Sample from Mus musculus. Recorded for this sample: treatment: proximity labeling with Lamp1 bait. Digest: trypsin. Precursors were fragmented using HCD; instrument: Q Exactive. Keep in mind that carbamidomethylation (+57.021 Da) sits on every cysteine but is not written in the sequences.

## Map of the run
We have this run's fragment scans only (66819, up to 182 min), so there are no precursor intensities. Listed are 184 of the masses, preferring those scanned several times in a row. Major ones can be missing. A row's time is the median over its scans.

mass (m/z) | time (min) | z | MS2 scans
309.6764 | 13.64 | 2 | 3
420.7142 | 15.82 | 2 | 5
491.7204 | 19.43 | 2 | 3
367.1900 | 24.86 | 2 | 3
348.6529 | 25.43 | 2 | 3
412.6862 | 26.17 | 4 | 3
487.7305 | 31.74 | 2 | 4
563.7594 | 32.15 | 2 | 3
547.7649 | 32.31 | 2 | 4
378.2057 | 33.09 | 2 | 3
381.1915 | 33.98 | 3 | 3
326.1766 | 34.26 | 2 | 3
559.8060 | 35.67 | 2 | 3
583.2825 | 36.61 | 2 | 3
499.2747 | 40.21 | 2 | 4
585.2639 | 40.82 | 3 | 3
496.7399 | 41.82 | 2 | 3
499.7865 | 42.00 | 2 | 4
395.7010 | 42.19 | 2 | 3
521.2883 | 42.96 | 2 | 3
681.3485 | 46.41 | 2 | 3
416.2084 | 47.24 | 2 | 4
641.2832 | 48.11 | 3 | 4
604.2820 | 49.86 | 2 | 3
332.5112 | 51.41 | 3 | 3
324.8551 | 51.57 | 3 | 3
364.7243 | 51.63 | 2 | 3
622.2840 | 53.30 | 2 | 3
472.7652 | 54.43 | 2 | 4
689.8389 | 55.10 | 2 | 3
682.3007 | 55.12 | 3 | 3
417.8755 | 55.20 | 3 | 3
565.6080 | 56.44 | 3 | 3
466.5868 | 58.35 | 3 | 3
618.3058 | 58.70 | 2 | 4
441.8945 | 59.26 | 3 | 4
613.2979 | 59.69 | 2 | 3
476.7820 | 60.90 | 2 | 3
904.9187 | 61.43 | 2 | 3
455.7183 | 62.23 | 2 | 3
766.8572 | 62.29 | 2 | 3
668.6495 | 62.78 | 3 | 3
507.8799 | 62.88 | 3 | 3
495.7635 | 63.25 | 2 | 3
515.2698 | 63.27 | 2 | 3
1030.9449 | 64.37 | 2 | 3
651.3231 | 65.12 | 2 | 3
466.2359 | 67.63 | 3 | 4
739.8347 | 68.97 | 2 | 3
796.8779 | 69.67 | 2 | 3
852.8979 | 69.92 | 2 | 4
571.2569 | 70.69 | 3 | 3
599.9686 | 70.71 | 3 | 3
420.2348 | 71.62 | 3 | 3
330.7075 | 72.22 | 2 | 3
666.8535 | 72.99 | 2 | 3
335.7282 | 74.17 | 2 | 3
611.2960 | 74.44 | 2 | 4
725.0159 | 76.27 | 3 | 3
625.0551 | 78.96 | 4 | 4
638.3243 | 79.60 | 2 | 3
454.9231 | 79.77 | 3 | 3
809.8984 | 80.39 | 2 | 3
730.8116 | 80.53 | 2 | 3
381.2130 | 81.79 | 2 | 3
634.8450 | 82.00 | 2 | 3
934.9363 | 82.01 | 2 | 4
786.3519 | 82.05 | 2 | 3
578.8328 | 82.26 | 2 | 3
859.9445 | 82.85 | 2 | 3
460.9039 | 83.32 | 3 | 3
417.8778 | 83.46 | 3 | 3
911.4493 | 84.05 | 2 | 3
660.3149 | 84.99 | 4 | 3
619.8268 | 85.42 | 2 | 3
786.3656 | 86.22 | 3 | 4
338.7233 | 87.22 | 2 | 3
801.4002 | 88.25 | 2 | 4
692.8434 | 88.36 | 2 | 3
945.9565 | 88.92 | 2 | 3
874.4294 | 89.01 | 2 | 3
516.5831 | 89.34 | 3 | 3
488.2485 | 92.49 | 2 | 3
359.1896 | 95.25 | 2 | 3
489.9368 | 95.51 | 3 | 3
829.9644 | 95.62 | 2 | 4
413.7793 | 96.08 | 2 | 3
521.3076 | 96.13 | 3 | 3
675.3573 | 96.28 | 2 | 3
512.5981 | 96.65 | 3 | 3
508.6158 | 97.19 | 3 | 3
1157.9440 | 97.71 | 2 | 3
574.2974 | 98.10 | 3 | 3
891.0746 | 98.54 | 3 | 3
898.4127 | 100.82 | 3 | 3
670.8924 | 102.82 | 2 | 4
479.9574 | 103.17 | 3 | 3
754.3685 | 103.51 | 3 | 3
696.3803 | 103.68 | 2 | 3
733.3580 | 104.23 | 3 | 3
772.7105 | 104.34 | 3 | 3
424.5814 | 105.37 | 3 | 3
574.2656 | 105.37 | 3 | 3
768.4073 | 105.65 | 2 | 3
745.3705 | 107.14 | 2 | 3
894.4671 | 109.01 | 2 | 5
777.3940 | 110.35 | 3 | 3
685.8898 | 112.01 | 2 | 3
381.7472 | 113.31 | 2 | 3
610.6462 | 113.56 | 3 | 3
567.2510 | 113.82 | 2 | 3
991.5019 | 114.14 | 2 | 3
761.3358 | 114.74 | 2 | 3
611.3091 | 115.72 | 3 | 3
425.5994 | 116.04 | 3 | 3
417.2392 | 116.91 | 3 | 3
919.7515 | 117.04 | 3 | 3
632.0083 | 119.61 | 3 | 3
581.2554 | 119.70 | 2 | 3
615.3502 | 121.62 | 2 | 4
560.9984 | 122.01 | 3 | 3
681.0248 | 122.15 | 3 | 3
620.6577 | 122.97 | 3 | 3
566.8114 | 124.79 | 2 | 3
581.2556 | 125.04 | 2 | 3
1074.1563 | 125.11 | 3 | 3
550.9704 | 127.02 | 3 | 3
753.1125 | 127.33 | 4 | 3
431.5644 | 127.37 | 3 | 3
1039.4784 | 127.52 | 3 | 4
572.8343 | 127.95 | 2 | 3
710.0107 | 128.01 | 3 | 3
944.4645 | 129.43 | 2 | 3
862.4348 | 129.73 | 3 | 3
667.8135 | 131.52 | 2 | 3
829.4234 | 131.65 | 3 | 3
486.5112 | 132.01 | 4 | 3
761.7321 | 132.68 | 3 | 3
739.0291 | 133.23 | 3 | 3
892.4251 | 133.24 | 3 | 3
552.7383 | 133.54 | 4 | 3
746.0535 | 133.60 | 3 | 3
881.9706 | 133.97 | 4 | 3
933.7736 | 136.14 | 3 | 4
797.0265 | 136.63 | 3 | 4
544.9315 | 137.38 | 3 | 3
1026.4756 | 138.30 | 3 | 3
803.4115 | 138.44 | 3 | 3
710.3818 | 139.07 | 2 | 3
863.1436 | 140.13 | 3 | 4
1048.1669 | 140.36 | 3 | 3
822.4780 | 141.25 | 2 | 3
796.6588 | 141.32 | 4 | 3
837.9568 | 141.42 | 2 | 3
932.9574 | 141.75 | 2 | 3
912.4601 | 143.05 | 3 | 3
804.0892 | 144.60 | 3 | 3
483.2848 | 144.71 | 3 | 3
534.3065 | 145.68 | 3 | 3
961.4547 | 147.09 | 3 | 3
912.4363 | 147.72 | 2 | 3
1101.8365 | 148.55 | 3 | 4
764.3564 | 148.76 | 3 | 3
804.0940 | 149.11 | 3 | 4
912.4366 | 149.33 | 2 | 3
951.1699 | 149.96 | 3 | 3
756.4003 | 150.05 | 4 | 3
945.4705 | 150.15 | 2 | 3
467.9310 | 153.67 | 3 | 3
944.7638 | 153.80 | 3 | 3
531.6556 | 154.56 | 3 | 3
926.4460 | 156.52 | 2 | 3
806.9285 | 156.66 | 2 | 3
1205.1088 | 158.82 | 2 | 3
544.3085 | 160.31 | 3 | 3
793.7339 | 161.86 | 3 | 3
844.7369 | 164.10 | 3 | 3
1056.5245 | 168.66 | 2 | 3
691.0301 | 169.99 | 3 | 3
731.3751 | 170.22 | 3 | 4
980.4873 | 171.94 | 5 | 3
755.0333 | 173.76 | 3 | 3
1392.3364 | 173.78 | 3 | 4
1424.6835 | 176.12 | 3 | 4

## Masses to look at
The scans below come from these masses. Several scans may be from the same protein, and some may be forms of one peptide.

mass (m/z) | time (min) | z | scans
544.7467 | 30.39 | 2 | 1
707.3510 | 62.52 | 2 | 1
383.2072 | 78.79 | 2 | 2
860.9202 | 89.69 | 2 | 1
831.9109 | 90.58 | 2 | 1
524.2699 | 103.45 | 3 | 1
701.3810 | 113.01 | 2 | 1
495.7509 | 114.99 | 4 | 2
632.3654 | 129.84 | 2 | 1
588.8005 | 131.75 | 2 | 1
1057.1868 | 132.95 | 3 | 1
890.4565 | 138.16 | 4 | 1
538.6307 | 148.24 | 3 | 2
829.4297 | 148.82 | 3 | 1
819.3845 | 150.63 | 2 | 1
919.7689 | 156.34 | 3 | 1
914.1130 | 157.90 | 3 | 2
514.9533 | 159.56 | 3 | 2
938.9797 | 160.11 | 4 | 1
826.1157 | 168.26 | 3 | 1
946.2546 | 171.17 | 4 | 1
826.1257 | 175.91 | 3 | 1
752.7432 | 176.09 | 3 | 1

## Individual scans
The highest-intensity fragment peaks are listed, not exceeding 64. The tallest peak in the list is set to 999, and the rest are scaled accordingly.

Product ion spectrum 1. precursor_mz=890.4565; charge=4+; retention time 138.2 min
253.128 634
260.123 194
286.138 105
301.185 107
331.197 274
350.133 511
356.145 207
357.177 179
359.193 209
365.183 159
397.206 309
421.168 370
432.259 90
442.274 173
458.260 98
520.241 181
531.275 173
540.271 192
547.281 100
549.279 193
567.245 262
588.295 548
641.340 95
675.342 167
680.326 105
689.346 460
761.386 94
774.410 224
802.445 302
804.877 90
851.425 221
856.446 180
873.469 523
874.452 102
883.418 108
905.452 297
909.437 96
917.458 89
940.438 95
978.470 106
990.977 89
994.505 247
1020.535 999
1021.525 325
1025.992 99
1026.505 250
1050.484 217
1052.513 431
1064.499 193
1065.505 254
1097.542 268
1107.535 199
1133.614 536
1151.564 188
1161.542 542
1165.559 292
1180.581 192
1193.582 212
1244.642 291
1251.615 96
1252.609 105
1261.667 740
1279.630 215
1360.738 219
Best candidate: QSKPVTTPEEIAQVATISANGDKDIGN[Deamidated]IISDAM[Oxidation]K - 0.40; QSKPVTTPEEIAQVATISAN[Deamidated]GDKDIGNIISDAM[Oxidation]K - 0.30; QSKPVTTPEEIAQVATISANGDKDIGNIISDAM[Oxidation]K picked at isotope +1 - 0.05
Protein: 60 kDa heat shock protein, mitochondrial (Hspd1, P63038), if the peptide is right
Explained peaks (first sequence): 365.183 (y3+); 567.245 (y5+); 680.326 (y6+); 397.206 (y7++); 1193.582 (y11+); 883.418 (y17++); 1025.992 (y20++); 1097.542 (b10+); 549.279 (b10++); 641.340 (b12++); 301.185 (y3-CH4SO+); 588.295 (y11-H2O++); 540.271 (b10-H2O++); 874.452 (prec-CH4SO++++)

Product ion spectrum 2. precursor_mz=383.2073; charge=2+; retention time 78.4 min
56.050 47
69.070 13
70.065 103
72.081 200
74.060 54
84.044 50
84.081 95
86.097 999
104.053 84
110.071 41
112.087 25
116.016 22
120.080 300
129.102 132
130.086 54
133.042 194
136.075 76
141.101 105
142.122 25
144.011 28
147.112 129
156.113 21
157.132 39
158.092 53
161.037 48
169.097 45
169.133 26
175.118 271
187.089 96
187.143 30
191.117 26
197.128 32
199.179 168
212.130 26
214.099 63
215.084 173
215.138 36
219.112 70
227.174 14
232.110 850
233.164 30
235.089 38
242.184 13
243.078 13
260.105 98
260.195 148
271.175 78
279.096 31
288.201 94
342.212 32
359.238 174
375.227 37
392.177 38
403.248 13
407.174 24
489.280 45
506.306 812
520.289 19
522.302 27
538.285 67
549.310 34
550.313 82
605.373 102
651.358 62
Best candidate: no reliable match

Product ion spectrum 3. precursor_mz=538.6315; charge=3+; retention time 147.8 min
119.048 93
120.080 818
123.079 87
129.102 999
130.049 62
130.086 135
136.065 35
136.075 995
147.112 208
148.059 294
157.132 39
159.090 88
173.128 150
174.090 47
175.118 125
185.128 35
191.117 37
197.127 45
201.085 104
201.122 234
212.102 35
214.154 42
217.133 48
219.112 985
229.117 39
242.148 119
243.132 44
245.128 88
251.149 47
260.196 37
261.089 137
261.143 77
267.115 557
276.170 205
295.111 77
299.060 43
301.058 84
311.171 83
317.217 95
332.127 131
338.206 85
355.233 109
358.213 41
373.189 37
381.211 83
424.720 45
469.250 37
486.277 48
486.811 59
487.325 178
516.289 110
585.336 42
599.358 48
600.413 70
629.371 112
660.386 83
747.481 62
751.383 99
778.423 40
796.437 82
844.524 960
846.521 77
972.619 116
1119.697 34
Best candidate: YMEAFKPFLGIGLK - 0.99
Protein: Importin subunit beta-1 (Kpnb1, P70168)
Explained peaks: 147.112 (y1+); 260.196 (y2+); 317.217 (y3+); 487.325 (y5+); 600.413 (y6+); 747.481 (y7+); 844.524 (y8+); 972.619 (y9+); 486.811 (y9++); 1119.697 (y10+); 660.386 (y12++); 295.111 (b2+); 129.102 (y1-H2O+); 130.086 (y1-NH3+); 267.115 (a2+); 191.117 (internal-AF-CO); 201.085 (internal-EA); 217.133 (internal-PF-CO); 219.112 (internal-AF); 245.128 (internal-PF); 261.089 (internal-ME); 276.170 (internal-FK); 332.127 (internal-MEA); 358.213 (internal-PFL); 585.336 (internal-PFLGIG); 120.080 (F immonium); 136.075 (Y immonium)

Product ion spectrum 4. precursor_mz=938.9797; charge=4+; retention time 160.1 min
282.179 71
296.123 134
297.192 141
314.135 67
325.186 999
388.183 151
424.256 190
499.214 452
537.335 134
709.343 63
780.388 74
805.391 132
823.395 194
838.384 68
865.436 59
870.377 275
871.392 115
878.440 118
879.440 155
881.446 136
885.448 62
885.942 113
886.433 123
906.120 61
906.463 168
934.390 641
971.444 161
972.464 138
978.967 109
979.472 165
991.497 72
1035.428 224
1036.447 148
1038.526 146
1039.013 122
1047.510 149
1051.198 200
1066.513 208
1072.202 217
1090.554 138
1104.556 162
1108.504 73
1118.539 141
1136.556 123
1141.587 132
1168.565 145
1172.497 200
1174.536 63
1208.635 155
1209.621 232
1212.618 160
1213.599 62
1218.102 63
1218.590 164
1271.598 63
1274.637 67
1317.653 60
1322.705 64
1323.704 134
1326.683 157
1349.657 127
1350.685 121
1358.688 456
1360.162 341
Best candidate: VIPNLPSEGQPALVEIHSLETLLQHTPEQEEM[Oxidation]R picked at isotope +2 - 0.80; VIPNLPSEGQ[Deamidated]PALVEIHSLETLLQHTPEQEEM[Oxidation]R picked at isotope +1 - 0.05
Protein: Protein transport protein Sec16A (Sec16a, E9QAT4)
Explained peaks (first sequence): 934.390 (y7+); 1035.428 (y8+); 1172.497 (y9+); 978.967 (y16++); 1047.510 (y17++); 1168.565 (y19++); 1218.102 (y20++); 1274.637 (y21++); 1358.688 (y23++); 906.120 (y23+++); 1072.202 (y28+++); 424.256 (b4+); 537.335 (b5+); 971.444 (y8-CH4SO+); 1108.504 (y9-CH4SO+); 805.391 (y13-H2O++); 1136.556 (y19-CH4SO++); 1326.683 (y23-CH4SO++); 1349.657 (y23-H2O++); 282.179 (internal-PAL); 296.123 (internal-PSE-H2O); 314.135 (internal-PSE); 325.186 (internal-IPN); 499.214 (internal-PSEGQ); 979.472 (y16++ isotope)

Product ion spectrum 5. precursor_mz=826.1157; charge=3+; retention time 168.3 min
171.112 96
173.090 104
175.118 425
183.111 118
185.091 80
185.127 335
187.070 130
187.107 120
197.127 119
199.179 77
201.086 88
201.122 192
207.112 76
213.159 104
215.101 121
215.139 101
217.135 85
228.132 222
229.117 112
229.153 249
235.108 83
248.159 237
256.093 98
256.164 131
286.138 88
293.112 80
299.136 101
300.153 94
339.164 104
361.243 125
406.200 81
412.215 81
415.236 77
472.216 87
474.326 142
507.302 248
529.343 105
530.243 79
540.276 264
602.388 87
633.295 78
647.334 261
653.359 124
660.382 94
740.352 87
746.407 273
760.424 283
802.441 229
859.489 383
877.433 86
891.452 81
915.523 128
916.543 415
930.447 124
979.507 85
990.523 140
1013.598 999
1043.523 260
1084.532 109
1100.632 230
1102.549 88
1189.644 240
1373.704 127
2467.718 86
Best candidate: LAAYEVLVMLADSSPSNLQIITK - 0.99
Protein: Ubiquitin carboxyl-terminal hydrolase 24 (Usp24, B1AY13)
Explained peaks: 248.159 (y2+); 361.243 (y3+); 474.326 (y4+); 602.388 (y5+); 916.543 (y8+); 1013.598 (y9+); 507.302 (y9++); 1100.632 (y10+); 1373.704 (y13+); 185.127 (b2+); 256.164 (b3+); 647.334 (b6+); 760.424 (b7+); 859.489 (b8+); 990.523 (b9+); 229.153 (y4-NH3++); 185.091 (internal-SP); 187.070 (internal-AD); 197.127 (internal-IT-H2O); 201.122 (internal-EV-CO); 207.112 (internal-AY-CO); 213.159 (internal-VL); 215.139 (internal-IT); 228.132 (internal-NL); 229.117 (internal-EV); 235.108 (internal-AY); 293.112 (internal-YE); 299.136 (internal-PSN); 300.153 (internal-LAD); 412.215 (internal-PSNL); 415.236 (internal-VMLA); 540.276 (internal-PSNLQ); 653.359 (internal-PSNLQI)

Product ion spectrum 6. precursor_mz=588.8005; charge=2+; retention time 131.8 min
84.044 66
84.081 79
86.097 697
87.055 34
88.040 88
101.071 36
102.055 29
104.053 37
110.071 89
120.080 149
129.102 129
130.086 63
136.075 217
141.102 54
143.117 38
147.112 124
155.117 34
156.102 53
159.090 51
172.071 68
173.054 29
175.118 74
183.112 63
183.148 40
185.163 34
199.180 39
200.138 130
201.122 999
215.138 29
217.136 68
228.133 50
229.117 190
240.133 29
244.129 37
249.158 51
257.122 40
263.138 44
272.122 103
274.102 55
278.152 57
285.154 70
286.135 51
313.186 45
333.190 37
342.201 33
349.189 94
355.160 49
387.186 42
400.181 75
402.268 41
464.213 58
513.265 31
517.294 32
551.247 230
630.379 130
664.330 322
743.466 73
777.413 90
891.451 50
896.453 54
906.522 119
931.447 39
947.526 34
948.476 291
Best candidate: DIGNIISDAMK - 0.99
Protein: 60 kDa heat shock protein, mitochondrial (Hspd1, P63038)
Explained peaks: 147.112 (y1+); 278.152 (y2+); 349.189 (y3+); 464.213 (y4+); 551.247 (y5+); 664.330 (y6+); 777.413 (y7+); 891.451 (y8+); 948.476 (y9+); 229.117 (b2+); 286.135 (b3+); 400.181 (b4+); 513.265 (b5+); 129.102 (y1-H2O+); 130.086 (y1-NH3+); 931.447 (y9-NH3+); 88.040 (a1+); 201.122 (a2+); 172.071 (internal-GN); 200.138 (internal-NI-CO); 228.133 (internal-NI); 274.102 (internal-SDA); 285.154 (internal-IGN); 387.186 (internal-ISDA); 84.081 (K-NH3 immonium); 86.097 (L/I immonium); 87.055 (N immonium); 104.053 (M immonium)

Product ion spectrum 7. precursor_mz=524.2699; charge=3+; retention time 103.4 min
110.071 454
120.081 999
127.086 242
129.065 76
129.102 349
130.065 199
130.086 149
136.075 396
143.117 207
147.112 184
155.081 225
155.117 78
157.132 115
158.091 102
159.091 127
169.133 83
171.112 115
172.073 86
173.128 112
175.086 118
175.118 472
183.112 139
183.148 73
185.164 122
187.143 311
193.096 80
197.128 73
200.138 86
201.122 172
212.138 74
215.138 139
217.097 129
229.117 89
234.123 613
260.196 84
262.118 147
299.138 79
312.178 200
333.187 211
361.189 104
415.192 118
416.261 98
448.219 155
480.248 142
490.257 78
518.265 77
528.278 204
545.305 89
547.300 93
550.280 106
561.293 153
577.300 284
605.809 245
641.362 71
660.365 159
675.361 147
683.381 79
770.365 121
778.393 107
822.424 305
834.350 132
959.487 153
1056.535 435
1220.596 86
Best candidate: NFVGPPHFQVICR - 0.99
Protein: Cytoplasmic FMR1-interacting protein 1 (Cyfip1, Q7TMB8)
Explained peaks: 175.118 (y1+); 547.300 (y4+); 675.361 (y5+); 822.424 (y6+); 959.487 (y7+); 480.248 (y7++); 1056.535 (y8+); 577.300 (y9++); 605.809 (y10++); 262.118 (b2+); 361.189 (b3+); 158.091 (y1-NH3+); 234.123 (a2+); 333.187 (a3+); 518.265 (prec-H2O+++); 127.086 (internal-GP-CO); 155.081 (internal-GP); 110.071 (H immonium); 120.081 (F immonium)

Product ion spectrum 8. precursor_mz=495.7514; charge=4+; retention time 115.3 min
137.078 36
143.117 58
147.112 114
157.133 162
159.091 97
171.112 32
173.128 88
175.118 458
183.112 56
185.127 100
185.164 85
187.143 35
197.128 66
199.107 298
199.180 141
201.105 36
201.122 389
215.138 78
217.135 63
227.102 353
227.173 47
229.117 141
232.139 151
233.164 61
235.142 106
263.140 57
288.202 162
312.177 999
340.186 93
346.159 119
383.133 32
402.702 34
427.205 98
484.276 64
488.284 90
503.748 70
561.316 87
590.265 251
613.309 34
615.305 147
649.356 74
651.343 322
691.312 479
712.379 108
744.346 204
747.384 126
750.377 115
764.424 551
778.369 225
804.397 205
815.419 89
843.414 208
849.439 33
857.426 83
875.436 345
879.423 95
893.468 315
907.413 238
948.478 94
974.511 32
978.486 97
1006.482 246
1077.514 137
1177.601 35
Best candidate: VEVRPMMYVALTYDHR - 0.99
Protein: Dihydrolipoyllysine-residue succinyltransferase component of 2-oxoglutarate dehydrogenase complex, mitochondrial (Dlst, Q9D2G2)
Explained peaks: 175.118 (y1+); 312.177 (y2+); 427.205 (y3+); 590.265 (y4+); 691.312 (y5+); 346.159 (y5++); 804.397 (y6+); 402.702 (y6++); 875.436 (y7+); 974.511 (y8+); 229.117 (b2+); 712.379 (b6+); 843.414 (b7+); 1006.482 (b8+); 503.748 (b8++); 857.426 (y7-H2O+); 201.122 (a2+); 815.419 (a7+); 978.486 (a8+); 143.117 (internal-VA-CO); 157.133 (internal-AL-CO); 171.112 (internal-VA); 185.127 (internal-AL); 187.143 (internal-LT-CO); 197.128 (internal-LT-H2O); 215.138 (internal-LT); 235.142 (internal-YV-CO); 263.140 (internal-YV)

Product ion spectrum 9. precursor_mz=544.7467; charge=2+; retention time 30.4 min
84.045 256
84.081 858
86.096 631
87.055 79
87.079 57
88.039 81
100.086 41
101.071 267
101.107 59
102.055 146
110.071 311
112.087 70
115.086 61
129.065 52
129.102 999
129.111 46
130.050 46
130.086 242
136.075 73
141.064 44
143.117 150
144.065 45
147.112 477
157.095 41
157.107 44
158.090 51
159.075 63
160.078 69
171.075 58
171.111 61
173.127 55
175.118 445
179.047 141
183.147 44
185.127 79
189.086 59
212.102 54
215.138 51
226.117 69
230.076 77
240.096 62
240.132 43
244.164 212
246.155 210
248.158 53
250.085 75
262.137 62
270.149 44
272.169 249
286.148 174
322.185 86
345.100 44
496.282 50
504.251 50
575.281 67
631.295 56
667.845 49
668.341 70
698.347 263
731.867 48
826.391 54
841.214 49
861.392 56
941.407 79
Best candidate: no peptide assigned

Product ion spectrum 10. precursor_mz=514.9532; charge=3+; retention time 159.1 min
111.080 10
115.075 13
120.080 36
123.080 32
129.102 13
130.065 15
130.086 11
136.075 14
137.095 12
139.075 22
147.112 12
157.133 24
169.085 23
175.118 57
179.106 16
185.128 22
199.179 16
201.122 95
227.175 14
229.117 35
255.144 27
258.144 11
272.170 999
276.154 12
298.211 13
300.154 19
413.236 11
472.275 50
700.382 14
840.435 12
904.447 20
Best candidate: DLAILLGM[Oxidation]LDPVEK - 0.99
Protein: Peroxiredoxin-6 (Prdx6, O08709)
Explained peaks: 147.112 (y1+); 276.154 (y2+); 472.275 (y4+); 700.382 (y6+); 904.447 (y8+); 229.117 (b2+); 300.154 (b3+); 413.236 (b4+); 129.102 (y1-H2O+); 130.086 (y1-NH3+); 258.144 (y2-H2O+); 201.122 (a2+)

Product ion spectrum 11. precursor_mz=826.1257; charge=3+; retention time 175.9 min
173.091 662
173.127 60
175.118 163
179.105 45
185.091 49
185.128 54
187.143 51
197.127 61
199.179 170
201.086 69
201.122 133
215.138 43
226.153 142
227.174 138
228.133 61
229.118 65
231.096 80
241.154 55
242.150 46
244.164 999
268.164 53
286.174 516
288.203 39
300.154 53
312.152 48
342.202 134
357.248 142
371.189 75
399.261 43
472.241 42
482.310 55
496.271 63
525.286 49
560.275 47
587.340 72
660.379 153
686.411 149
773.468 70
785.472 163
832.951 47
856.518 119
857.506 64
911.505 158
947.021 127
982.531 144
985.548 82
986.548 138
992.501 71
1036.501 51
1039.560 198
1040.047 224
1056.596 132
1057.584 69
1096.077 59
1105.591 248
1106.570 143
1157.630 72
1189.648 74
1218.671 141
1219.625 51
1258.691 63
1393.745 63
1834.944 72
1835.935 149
Best candidate: TALLDAAGVASLLTTAEAVVTEIPK with a sodium ion in place of a proton (+21.982 Da) (unlocalised) - 0.90
Protein: 60 kDa heat shock protein, mitochondrial (Hspd1, P63038)
Explained peaks: 244.164 (y2+); 357.248 (y3+); 587.340 (y5+); 686.411 (y6+); 785.472 (y7+); 856.518 (y8+); 985.548 (y9+); 1056.596 (y10+); 1157.630 (y11+); 1258.691 (y12+); 1039.560 (y21++); 1096.077 (y22++); 173.091 (b2+); 286.174 (b3+); 399.261 (b4+); 992.501 (b11+); 1105.591 (b12+); 1218.671 (b13+); 226.153 (y2-H2O+); 268.164 (b3-H2O+); 173.127 (internal-SL-CO); 185.128 (internal-AL); 187.143 (internal-LT-CO); 197.127 (internal-LT-H2O); 199.179 (internal-LL-CO); 201.086 (internal-AE); 201.122 (internal-SL); 215.138 (internal-LT); 227.174 (internal-LL); 228.133 (internal-AGV); 231.096 (internal-TE); 300.154 (internal-EAV); 371.189 (internal-AEAV)

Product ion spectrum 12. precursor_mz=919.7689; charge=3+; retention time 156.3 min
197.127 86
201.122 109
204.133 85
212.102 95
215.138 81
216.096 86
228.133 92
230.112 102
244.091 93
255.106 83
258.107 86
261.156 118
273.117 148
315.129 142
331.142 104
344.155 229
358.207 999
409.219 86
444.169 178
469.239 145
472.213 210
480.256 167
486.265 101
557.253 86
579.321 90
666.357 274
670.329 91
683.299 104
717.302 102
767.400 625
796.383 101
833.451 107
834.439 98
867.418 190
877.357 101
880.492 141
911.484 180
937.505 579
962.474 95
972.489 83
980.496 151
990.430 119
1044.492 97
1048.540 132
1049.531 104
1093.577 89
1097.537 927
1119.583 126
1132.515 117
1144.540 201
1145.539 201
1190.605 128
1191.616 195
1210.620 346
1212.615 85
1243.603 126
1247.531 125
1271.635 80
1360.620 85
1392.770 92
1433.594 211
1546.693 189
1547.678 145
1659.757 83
Best candidate: ADQELLM[Oxidation]YSHDNIICGITSVAFSR picked at isotope +1 - 0.90
Protein: Guanine nucleotide-binding protein G(I)/G(S)/G(T) subunit beta-2 (Gnb2, P62880)
Explained peaks: 409.219 (y3+); 480.256 (y4+); 579.321 (y5+); 666.357 (y6+); 767.400 (y7+); 880.492 (y8+); 937.505 (y9+); 1097.537 (y10+); 1210.620 (y11+); 315.129 (b3+); 444.169 (b4+); 557.253 (b5+); 670.329 (b6+); 1433.594 (b12+); 717.302 (b12++); 1546.693 (b13+); 1659.757 (b14+); 331.142 (internal-ICG)

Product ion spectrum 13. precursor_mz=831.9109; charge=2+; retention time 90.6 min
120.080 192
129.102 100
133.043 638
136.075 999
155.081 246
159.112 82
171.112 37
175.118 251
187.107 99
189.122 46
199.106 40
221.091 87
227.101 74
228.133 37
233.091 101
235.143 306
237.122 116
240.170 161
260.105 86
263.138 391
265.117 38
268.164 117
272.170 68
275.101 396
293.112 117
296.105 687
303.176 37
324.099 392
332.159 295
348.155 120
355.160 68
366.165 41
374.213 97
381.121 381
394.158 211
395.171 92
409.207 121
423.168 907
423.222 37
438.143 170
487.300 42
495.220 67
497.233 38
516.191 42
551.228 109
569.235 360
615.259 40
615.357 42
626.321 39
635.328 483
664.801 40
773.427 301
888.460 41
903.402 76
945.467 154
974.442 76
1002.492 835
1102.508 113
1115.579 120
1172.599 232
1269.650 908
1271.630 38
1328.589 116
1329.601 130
Best candidate: [Acetyl]-SYTPGIGGDSAQLAQR - 0.99
Protein: Syntaxin-7 (Stx7, O70439)
Explained peaks: 175.118 (y1+); 303.176 (y2+); 374.213 (y3+); 487.300 (y4+); 615.357 (y5+); 773.427 (y7+); 888.460 (y8+); 945.467 (y9+); 1002.492 (y10+); 1115.579 (y11+); 1172.599 (y12+); 1269.650 (y13+); 635.328 (y13++); 293.112 (b2+); 394.158 (b3+); 626.321 (y13-H2O++); 275.101 (b2-H2O+); 265.117 (a2+); 366.165 (a3+); 155.081 (internal-PG); 171.112 (internal-GI); 199.106 (internal-TP); 228.133 (internal-GIG); 268.164 (internal-PGI); 497.233 (internal-PGIGGD); 136.075 (Y immonium)

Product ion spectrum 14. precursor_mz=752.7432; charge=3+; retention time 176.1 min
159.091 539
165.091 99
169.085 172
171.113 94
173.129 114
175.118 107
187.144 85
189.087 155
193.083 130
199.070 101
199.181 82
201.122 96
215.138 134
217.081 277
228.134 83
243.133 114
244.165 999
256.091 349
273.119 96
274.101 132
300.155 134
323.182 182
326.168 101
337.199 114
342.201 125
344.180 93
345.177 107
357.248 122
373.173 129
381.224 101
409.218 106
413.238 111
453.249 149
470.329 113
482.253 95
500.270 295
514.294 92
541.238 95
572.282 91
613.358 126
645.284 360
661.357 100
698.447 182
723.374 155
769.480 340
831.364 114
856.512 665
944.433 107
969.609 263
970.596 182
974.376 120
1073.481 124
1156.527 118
Best candidate: DTGVSNAWLETLLSAVELLPK - 0.99
Protein: Serine/threonine-protein phosphatase 4 regulatory subunit 4 (Ppp4r4, Q8C0Y0)
Explained peaks: 244.165 (y2+); 357.248 (y3+); 470.329 (y4+); 698.447 (y6+); 769.480 (y7+); 856.512 (y8+); 969.609 (y9+); 217.081 (b2+); 274.101 (b3+); 373.173 (b4+); 645.284 (b7+); 831.364 (b8+); 944.433 (b9+); 1073.481 (b10+); 199.070 (b2-H2O+); 256.091 (b3-H2O+); 1156.527 (b11-H2O+); 189.087 (a2+); 345.177 (a4+); 171.113 (internal-AV); 173.129 (internal-LS-CO); 187.144 (internal-TL-CO); 201.122 (internal-LS); 215.138 (internal-TL); 243.133 (internal-LE); 273.119 (internal-SNA); 300.155 (internal-AVE); 326.168 (internal-LET-H2O); 342.201 (internal-VEL); 344.180 (internal-LET); 413.238 (internal-AVEL); 159.091 (W immonium)

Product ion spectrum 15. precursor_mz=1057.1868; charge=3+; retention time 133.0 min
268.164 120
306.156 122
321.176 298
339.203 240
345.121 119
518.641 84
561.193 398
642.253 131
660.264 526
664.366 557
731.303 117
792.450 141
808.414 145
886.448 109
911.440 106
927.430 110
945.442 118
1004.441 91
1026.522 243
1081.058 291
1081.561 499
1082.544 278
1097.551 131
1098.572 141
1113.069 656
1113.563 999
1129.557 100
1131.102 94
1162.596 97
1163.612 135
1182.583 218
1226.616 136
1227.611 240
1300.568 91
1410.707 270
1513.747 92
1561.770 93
Best candidate: LTAPSCSEVPLQGYQQALEASM[Oxidation]KPFVSSK - 0.90
Protein: Enoyl-[acyl-carrier-protein] reductase, mitochondrial (Mecr, Q9DCS3)
Explained peaks: 321.176 (y3+); 664.366 (y6+); 792.450 (y7+); 1026.522 (y9+); 1097.551 (y10+); 1226.616 (y11+); 1410.707 (y13+); 1113.069 (y20++); 1162.596 (y21++); 945.442 (b9+); 1081.058 (y20-CH4SO++); 268.164 (b3-H2O+); 927.430 (b9-H2O+); 339.203 (internal-PLQ); 345.121 (internal-PSC); 561.193 (internal-PSCSE); 660.264 (internal-PSCSEV); 1081.561 (y20-CH4SO++ isotope); 1113.563 (y20++ isotope)

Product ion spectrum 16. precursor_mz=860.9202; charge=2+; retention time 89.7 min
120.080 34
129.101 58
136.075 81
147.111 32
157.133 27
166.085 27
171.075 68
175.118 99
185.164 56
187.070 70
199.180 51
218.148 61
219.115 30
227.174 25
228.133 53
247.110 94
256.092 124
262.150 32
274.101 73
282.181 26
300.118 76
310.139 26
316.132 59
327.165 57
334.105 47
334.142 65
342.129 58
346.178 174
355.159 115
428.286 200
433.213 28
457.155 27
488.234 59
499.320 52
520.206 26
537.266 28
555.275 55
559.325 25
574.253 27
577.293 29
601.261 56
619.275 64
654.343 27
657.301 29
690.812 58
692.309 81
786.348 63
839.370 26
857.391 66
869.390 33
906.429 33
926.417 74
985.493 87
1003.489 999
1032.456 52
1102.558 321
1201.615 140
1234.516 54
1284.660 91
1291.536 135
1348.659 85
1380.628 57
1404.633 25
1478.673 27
Best candidate: GESVM[Oxidation]VVPTLSEEEAK - 0.99
Protein: Peroxiredoxin-6 (Prdx6, O08709)
Explained peaks: 147.111 (y1+); 218.148 (y2+); 692.309 (y6+); 906.429 (y8+); 1003.489 (y9+); 1102.558 (y10+); 1201.615 (y11+); 1348.659 (y12+); 187.070 (b2+); 274.101 (b3+); 520.206 (b5+); 619.275 (b6+); 129.101 (y1-H2O+); 985.493 (y9-H2O+); 1284.660 (y12-CH4SO+); 256.092 (b3-H2O+); 355.159 (b4-H2O+); 555.275 (b6-CH4SO+); 601.261 (b6-H2O+); 654.343 (b7-CH4SO+); 219.115 (internal-VM[Oxidation]-CO); 247.110 (internal-VM[Oxidation]); 316.132 (internal-SVM[Oxidation]-H2O); 334.142 (internal-SVM[Oxidation]); 346.178 (internal-VM[Oxidation]V); 657.301 (internal-PTLSEE)

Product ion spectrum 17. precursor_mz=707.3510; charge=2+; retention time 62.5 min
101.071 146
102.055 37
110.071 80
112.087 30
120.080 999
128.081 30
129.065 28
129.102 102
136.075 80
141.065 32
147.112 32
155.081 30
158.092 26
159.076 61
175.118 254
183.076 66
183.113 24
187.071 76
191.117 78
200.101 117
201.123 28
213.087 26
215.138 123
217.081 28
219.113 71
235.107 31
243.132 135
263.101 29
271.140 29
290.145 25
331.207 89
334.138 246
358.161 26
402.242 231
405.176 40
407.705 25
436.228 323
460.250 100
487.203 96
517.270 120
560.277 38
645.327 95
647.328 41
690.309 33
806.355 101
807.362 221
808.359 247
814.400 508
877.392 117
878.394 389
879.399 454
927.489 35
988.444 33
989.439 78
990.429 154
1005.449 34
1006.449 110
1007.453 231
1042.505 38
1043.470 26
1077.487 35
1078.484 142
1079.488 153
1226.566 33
Best candidate: LEEDLPQEPTSR - 0.90
Protein: Alpha-adducin (Add1, Q9QYC0)
Explained peaks: 175.118 (y1+); 460.250 (y4+); 814.400 (y7+); 407.705 (y7++); 927.489 (y8+); 1042.505 (y9+); 243.132 (b2+); 487.203 (b4+); 158.092 (y1-NH3+); 808.359 (b7-NH3+); 215.138 (a2+); 358.161 (internal-EDL); 101.071 (Q immonium); 102.055 (E immonium); 112.087 (R-NH3 immonium)

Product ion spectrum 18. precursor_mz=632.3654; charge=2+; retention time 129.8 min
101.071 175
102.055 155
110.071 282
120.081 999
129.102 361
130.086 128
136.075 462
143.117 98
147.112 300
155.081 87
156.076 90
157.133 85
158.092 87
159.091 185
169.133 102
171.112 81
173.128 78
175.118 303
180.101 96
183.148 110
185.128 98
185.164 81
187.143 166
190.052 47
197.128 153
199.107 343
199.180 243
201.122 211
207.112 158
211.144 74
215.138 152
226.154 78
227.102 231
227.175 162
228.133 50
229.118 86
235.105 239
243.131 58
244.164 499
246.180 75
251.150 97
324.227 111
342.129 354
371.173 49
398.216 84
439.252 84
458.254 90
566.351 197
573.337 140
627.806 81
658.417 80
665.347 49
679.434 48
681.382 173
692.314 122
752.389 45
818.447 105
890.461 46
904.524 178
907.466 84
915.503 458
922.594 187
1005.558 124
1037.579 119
Best candidate: PEDPLLLEIPK - 0.99
Protein: aldose reductase (Akr1b10, Q8BIV6)
Explained peaks: 147.112 (y1+); 244.164 (y2+); 922.594 (y8+); 227.102 (b2+); 342.129 (b3+); 665.347 (b6+); 907.466 (b8+); 129.102 (y1-H2O+); 130.086 (y1-NH3+); 226.154 (y2-H2O+); 199.107 (a2+); 324.227 (internal-PLL); 439.252 (internal-DPLL); 566.351 (internal-PLLLE); 679.434 (internal-PLLLEI); 102.055 (E immonium)

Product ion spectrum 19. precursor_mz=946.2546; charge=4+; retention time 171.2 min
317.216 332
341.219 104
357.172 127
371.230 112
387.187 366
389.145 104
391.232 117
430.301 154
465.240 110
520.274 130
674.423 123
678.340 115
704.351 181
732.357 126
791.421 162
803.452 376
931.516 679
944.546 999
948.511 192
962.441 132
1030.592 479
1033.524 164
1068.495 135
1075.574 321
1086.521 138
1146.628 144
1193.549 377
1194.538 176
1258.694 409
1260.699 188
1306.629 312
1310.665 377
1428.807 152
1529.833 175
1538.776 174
Best candidate: DAAVM[Oxidation]AFGSILEGPEPNQLKPLVIQAMPTLIELMK picked at isotope +1 - 0.45; DAAVM[Oxidation]AFGSILEGPEPN[Deamidated]QLKPLVIQAMPTLIELMK - 0.05
Protein: Importin subunit beta-1 (Kpnb1, P70168), if the peptide is right
Explained peaks (first sequence): 391.232 (y3+); 520.274 (y4+); 944.546 (y8+); 1075.574 (y9+); 1146.628 (y10+); 357.172 (b4+)

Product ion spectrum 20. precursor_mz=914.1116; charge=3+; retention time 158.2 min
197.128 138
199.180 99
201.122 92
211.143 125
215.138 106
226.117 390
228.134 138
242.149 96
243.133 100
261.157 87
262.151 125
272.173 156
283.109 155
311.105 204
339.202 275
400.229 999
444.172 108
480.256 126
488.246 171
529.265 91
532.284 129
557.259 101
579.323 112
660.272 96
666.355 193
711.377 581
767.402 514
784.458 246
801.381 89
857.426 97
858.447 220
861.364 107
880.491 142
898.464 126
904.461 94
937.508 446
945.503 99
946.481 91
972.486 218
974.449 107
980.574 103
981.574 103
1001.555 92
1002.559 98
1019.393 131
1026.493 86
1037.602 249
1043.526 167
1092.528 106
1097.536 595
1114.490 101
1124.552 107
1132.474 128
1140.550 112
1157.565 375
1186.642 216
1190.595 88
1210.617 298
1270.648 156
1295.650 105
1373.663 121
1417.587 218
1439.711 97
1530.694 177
Best candidate: ADQELLMYSHDNIICGITSVAFSR - 0.99
Protein: Guanine nucleotide-binding protein G(I)/G(S)/G(T) subunit beta-2 (Gnb2, P62880)
Explained peaks: 262.151 (y2+); 480.256 (y4+); 579.323 (y5+); 666.355 (y6+); 767.402 (y7+); 880.491 (y8+); 937.508 (y9+); 1097.536 (y10+); 1210.617 (y11+); 1092.528 (y19++); 444.172 (b4+); 557.259 (b5+); 801.381 (b7+); 1417.587 (b12+); 1530.694 (b13+); 1140.550 (y20-NH3++)
Probably mixed in: M[Oxidation]YSYVTEELPQLINANFPVDPQR [z=3] - 311.105 (b2+); 400.229 (y3+); 660.272 (b5+); 711.377 (y6+); 858.447 (y7+); 972.486 (y8+); 1043.526 (y9+); 1157.565 (y10+); 1270.648 (y11+)

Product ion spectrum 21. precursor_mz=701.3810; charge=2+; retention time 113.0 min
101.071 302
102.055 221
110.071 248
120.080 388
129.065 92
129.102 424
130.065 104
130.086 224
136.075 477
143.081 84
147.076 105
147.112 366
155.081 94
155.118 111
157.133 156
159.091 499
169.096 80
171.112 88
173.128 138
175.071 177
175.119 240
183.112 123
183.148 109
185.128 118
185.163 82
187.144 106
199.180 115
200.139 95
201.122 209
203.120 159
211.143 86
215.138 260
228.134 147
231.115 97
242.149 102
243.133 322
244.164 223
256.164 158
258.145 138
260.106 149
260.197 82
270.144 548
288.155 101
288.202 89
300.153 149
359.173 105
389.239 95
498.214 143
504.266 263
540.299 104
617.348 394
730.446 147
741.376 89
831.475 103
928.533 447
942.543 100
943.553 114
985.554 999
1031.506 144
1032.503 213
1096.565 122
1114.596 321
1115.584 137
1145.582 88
Best candidate: SSLEGPTILDIEK - 0.90
Protein: Cytoplasmic FMR1-interacting protein 1 (Cyfip1, Q7TMB8)
Explained peaks: 147.112 (y1+); 389.239 (y3+); 504.266 (y4+); 617.348 (y5+); 831.475 (y7+); 928.533 (y8+); 985.554 (y9+); 1114.596 (y10+); 175.071 (b2+); 288.155 (b3+); 129.102 (y1-H2O+); 130.086 (y1-NH3+); 258.145 (y2-H2O+); 270.144 (b3-H2O+); 147.076 (a2+); 300.153 (internal-LEG); 540.299 (internal-PTILD); 102.055 (E immonium)

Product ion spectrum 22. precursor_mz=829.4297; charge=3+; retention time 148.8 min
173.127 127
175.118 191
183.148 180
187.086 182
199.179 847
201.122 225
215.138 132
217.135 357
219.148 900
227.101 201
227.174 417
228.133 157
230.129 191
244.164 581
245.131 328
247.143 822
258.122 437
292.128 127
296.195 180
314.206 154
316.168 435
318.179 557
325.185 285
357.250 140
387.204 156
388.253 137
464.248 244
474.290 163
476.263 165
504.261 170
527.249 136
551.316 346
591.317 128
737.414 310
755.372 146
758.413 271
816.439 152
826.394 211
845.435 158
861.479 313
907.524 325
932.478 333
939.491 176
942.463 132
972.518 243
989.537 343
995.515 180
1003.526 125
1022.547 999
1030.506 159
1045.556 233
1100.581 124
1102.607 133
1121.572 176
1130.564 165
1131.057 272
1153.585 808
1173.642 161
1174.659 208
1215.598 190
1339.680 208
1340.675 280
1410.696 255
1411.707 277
Best candidate: MLAAPINPSDINM[Oxidation]IQGNYGLLPK - 0.90
Protein: Enoyl-[acyl-carrier-protein] reductase, mitochondrial (Mecr, Q9DCS3)
Explained peaks: 244.164 (y2+); 357.250 (y3+); 861.479 (y8+); 989.537 (y9+); 1121.572 (y21++); 245.131 (b2+); 316.168 (b3+); 387.204 (b4+); 972.518 (y9-NH3+); 217.135 (a2+)

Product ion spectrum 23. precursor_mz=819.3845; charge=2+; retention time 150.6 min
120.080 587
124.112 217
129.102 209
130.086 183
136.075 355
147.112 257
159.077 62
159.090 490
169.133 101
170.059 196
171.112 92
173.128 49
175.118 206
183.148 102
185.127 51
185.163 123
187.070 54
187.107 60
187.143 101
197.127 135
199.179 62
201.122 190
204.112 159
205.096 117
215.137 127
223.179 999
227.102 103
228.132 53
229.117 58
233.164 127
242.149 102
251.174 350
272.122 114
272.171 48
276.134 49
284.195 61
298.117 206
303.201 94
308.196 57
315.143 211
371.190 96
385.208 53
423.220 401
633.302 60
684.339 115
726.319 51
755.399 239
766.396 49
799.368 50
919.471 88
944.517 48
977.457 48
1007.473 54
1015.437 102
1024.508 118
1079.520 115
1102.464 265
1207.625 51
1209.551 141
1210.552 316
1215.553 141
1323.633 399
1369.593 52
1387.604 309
Best candidate: WQIGEQ[Deamidated]EFEALMR - 0.55
Protein: Alpha-adducin (Add1, Q9QYC0), if the peptide is right
Explained peaks: 175.118 (y1+); 766.396 (y6+); 1210.552 (y10+); 1323.633 (y11+); 315.143 (b2+); 1007.473 (y8-NH3+); 298.117 (b2-NH3+); 726.319 (b6-NH3+); 120.080 (F immonium); 159.090 (W immonium)

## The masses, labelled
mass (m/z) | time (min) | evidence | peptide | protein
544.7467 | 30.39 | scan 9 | unassigned | -
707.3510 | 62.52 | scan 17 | LEEDLPQEPTSR | Add1
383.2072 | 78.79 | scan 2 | unassigned | -
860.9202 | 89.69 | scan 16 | GESVM[Oxidation]VVPTLSEEEAK | Prdx6
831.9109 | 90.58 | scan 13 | [Acetyl]-SYTPGIGGDSAQLAQR | Stx7
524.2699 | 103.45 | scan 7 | NFVGPPHFQVICR | Cyfip1
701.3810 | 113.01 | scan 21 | SSLEGPTILDIEK | Cyfip1
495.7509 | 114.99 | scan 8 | VEVRPMMYVALTYDHR | Dlst
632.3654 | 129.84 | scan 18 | PEDPLLLEIPK | Akr1b10
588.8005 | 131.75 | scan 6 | DIGNIISDAMK | Hspd1
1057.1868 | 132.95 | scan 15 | LTAPSCSEVPLQGYQQALEASM[Oxidation]KPFVSSK | Mecr
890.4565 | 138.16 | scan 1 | QSKPVTTPEEIAQVATISANGDKDIGN[Deamidated]IISDAM[Oxidation]K (only a guess) | Hspd1, if the peptide is right
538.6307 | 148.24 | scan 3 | YMEAFKPFLGIGLK | Kpnb1
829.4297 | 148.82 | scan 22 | MLAAPINPSDINM[Oxidation]IQGNYGLLPK | Mecr
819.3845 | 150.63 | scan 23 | WQIGEQ[Deamidated]EFEALMR (uncertain) | Add1, if the peptide is right
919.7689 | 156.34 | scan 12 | ADQELLM[Oxidation]YSHDNIICGITSVAFSR picked at isotope +1 | Gnb2
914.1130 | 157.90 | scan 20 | ADQELLMYSHDNIICGITSVAFSR | Gnb2
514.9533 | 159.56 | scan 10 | DLAILLGM[Oxidation]LDPVEK | Prdx6
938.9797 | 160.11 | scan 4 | VIPNLPSEGQPALVEIHSLETLLQHTPEQEEM[Oxidation]R picked at isotope +2 (uncertain) | Sec16a
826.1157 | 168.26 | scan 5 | LAAYEVLVMLADSSPSNLQIITK | Usp24
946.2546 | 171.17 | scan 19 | DAAVM[Oxidation]AFGSILEGPEPNQLKPLVIQAMPTLIELMK picked at isotope +1 (only a guess) | Kpnb1, if the peptide is right
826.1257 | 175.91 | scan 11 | TALLDAAGVASLLTTAEAVVTEIPK, carrying a sodium ion in place of a proton (+21.982 Da) at an undetermined site | Hspd1
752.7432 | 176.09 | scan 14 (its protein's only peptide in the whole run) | DTGVSNAWLETLLSAVELLPK | Ppp4r4 (rests on one peptide)

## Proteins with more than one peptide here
- Scans 6 and 11: 2 peptides of 60 kDa heat shock protein, mitochondrial (Hspd1, P63038). These scans cover residues 181-191 and 527-551 of its 573 residues. Scan 1 may belong here too.
- Scans 7 and 21: 2 peptides of Cytoplasmic FMR1-interacting protein 1 (Cyfip1, Q7TMB8). These scans cover residues 582-594 and 907-919 of its 1253 residues.
- Scans 10 and 16: 2 peptides of Peroxiredoxin-6 (Prdx6, O08709). These scans cover residues 109-122 and 184-199 of its 224 residues.
- Scans 15 and 22: 2 peptides of Enoyl-[acyl-carrier-protein] reductase, mitochondrial (Mecr, Q9DCS3). These scans cover residues 77-99 and 340-368 of its 373 residues.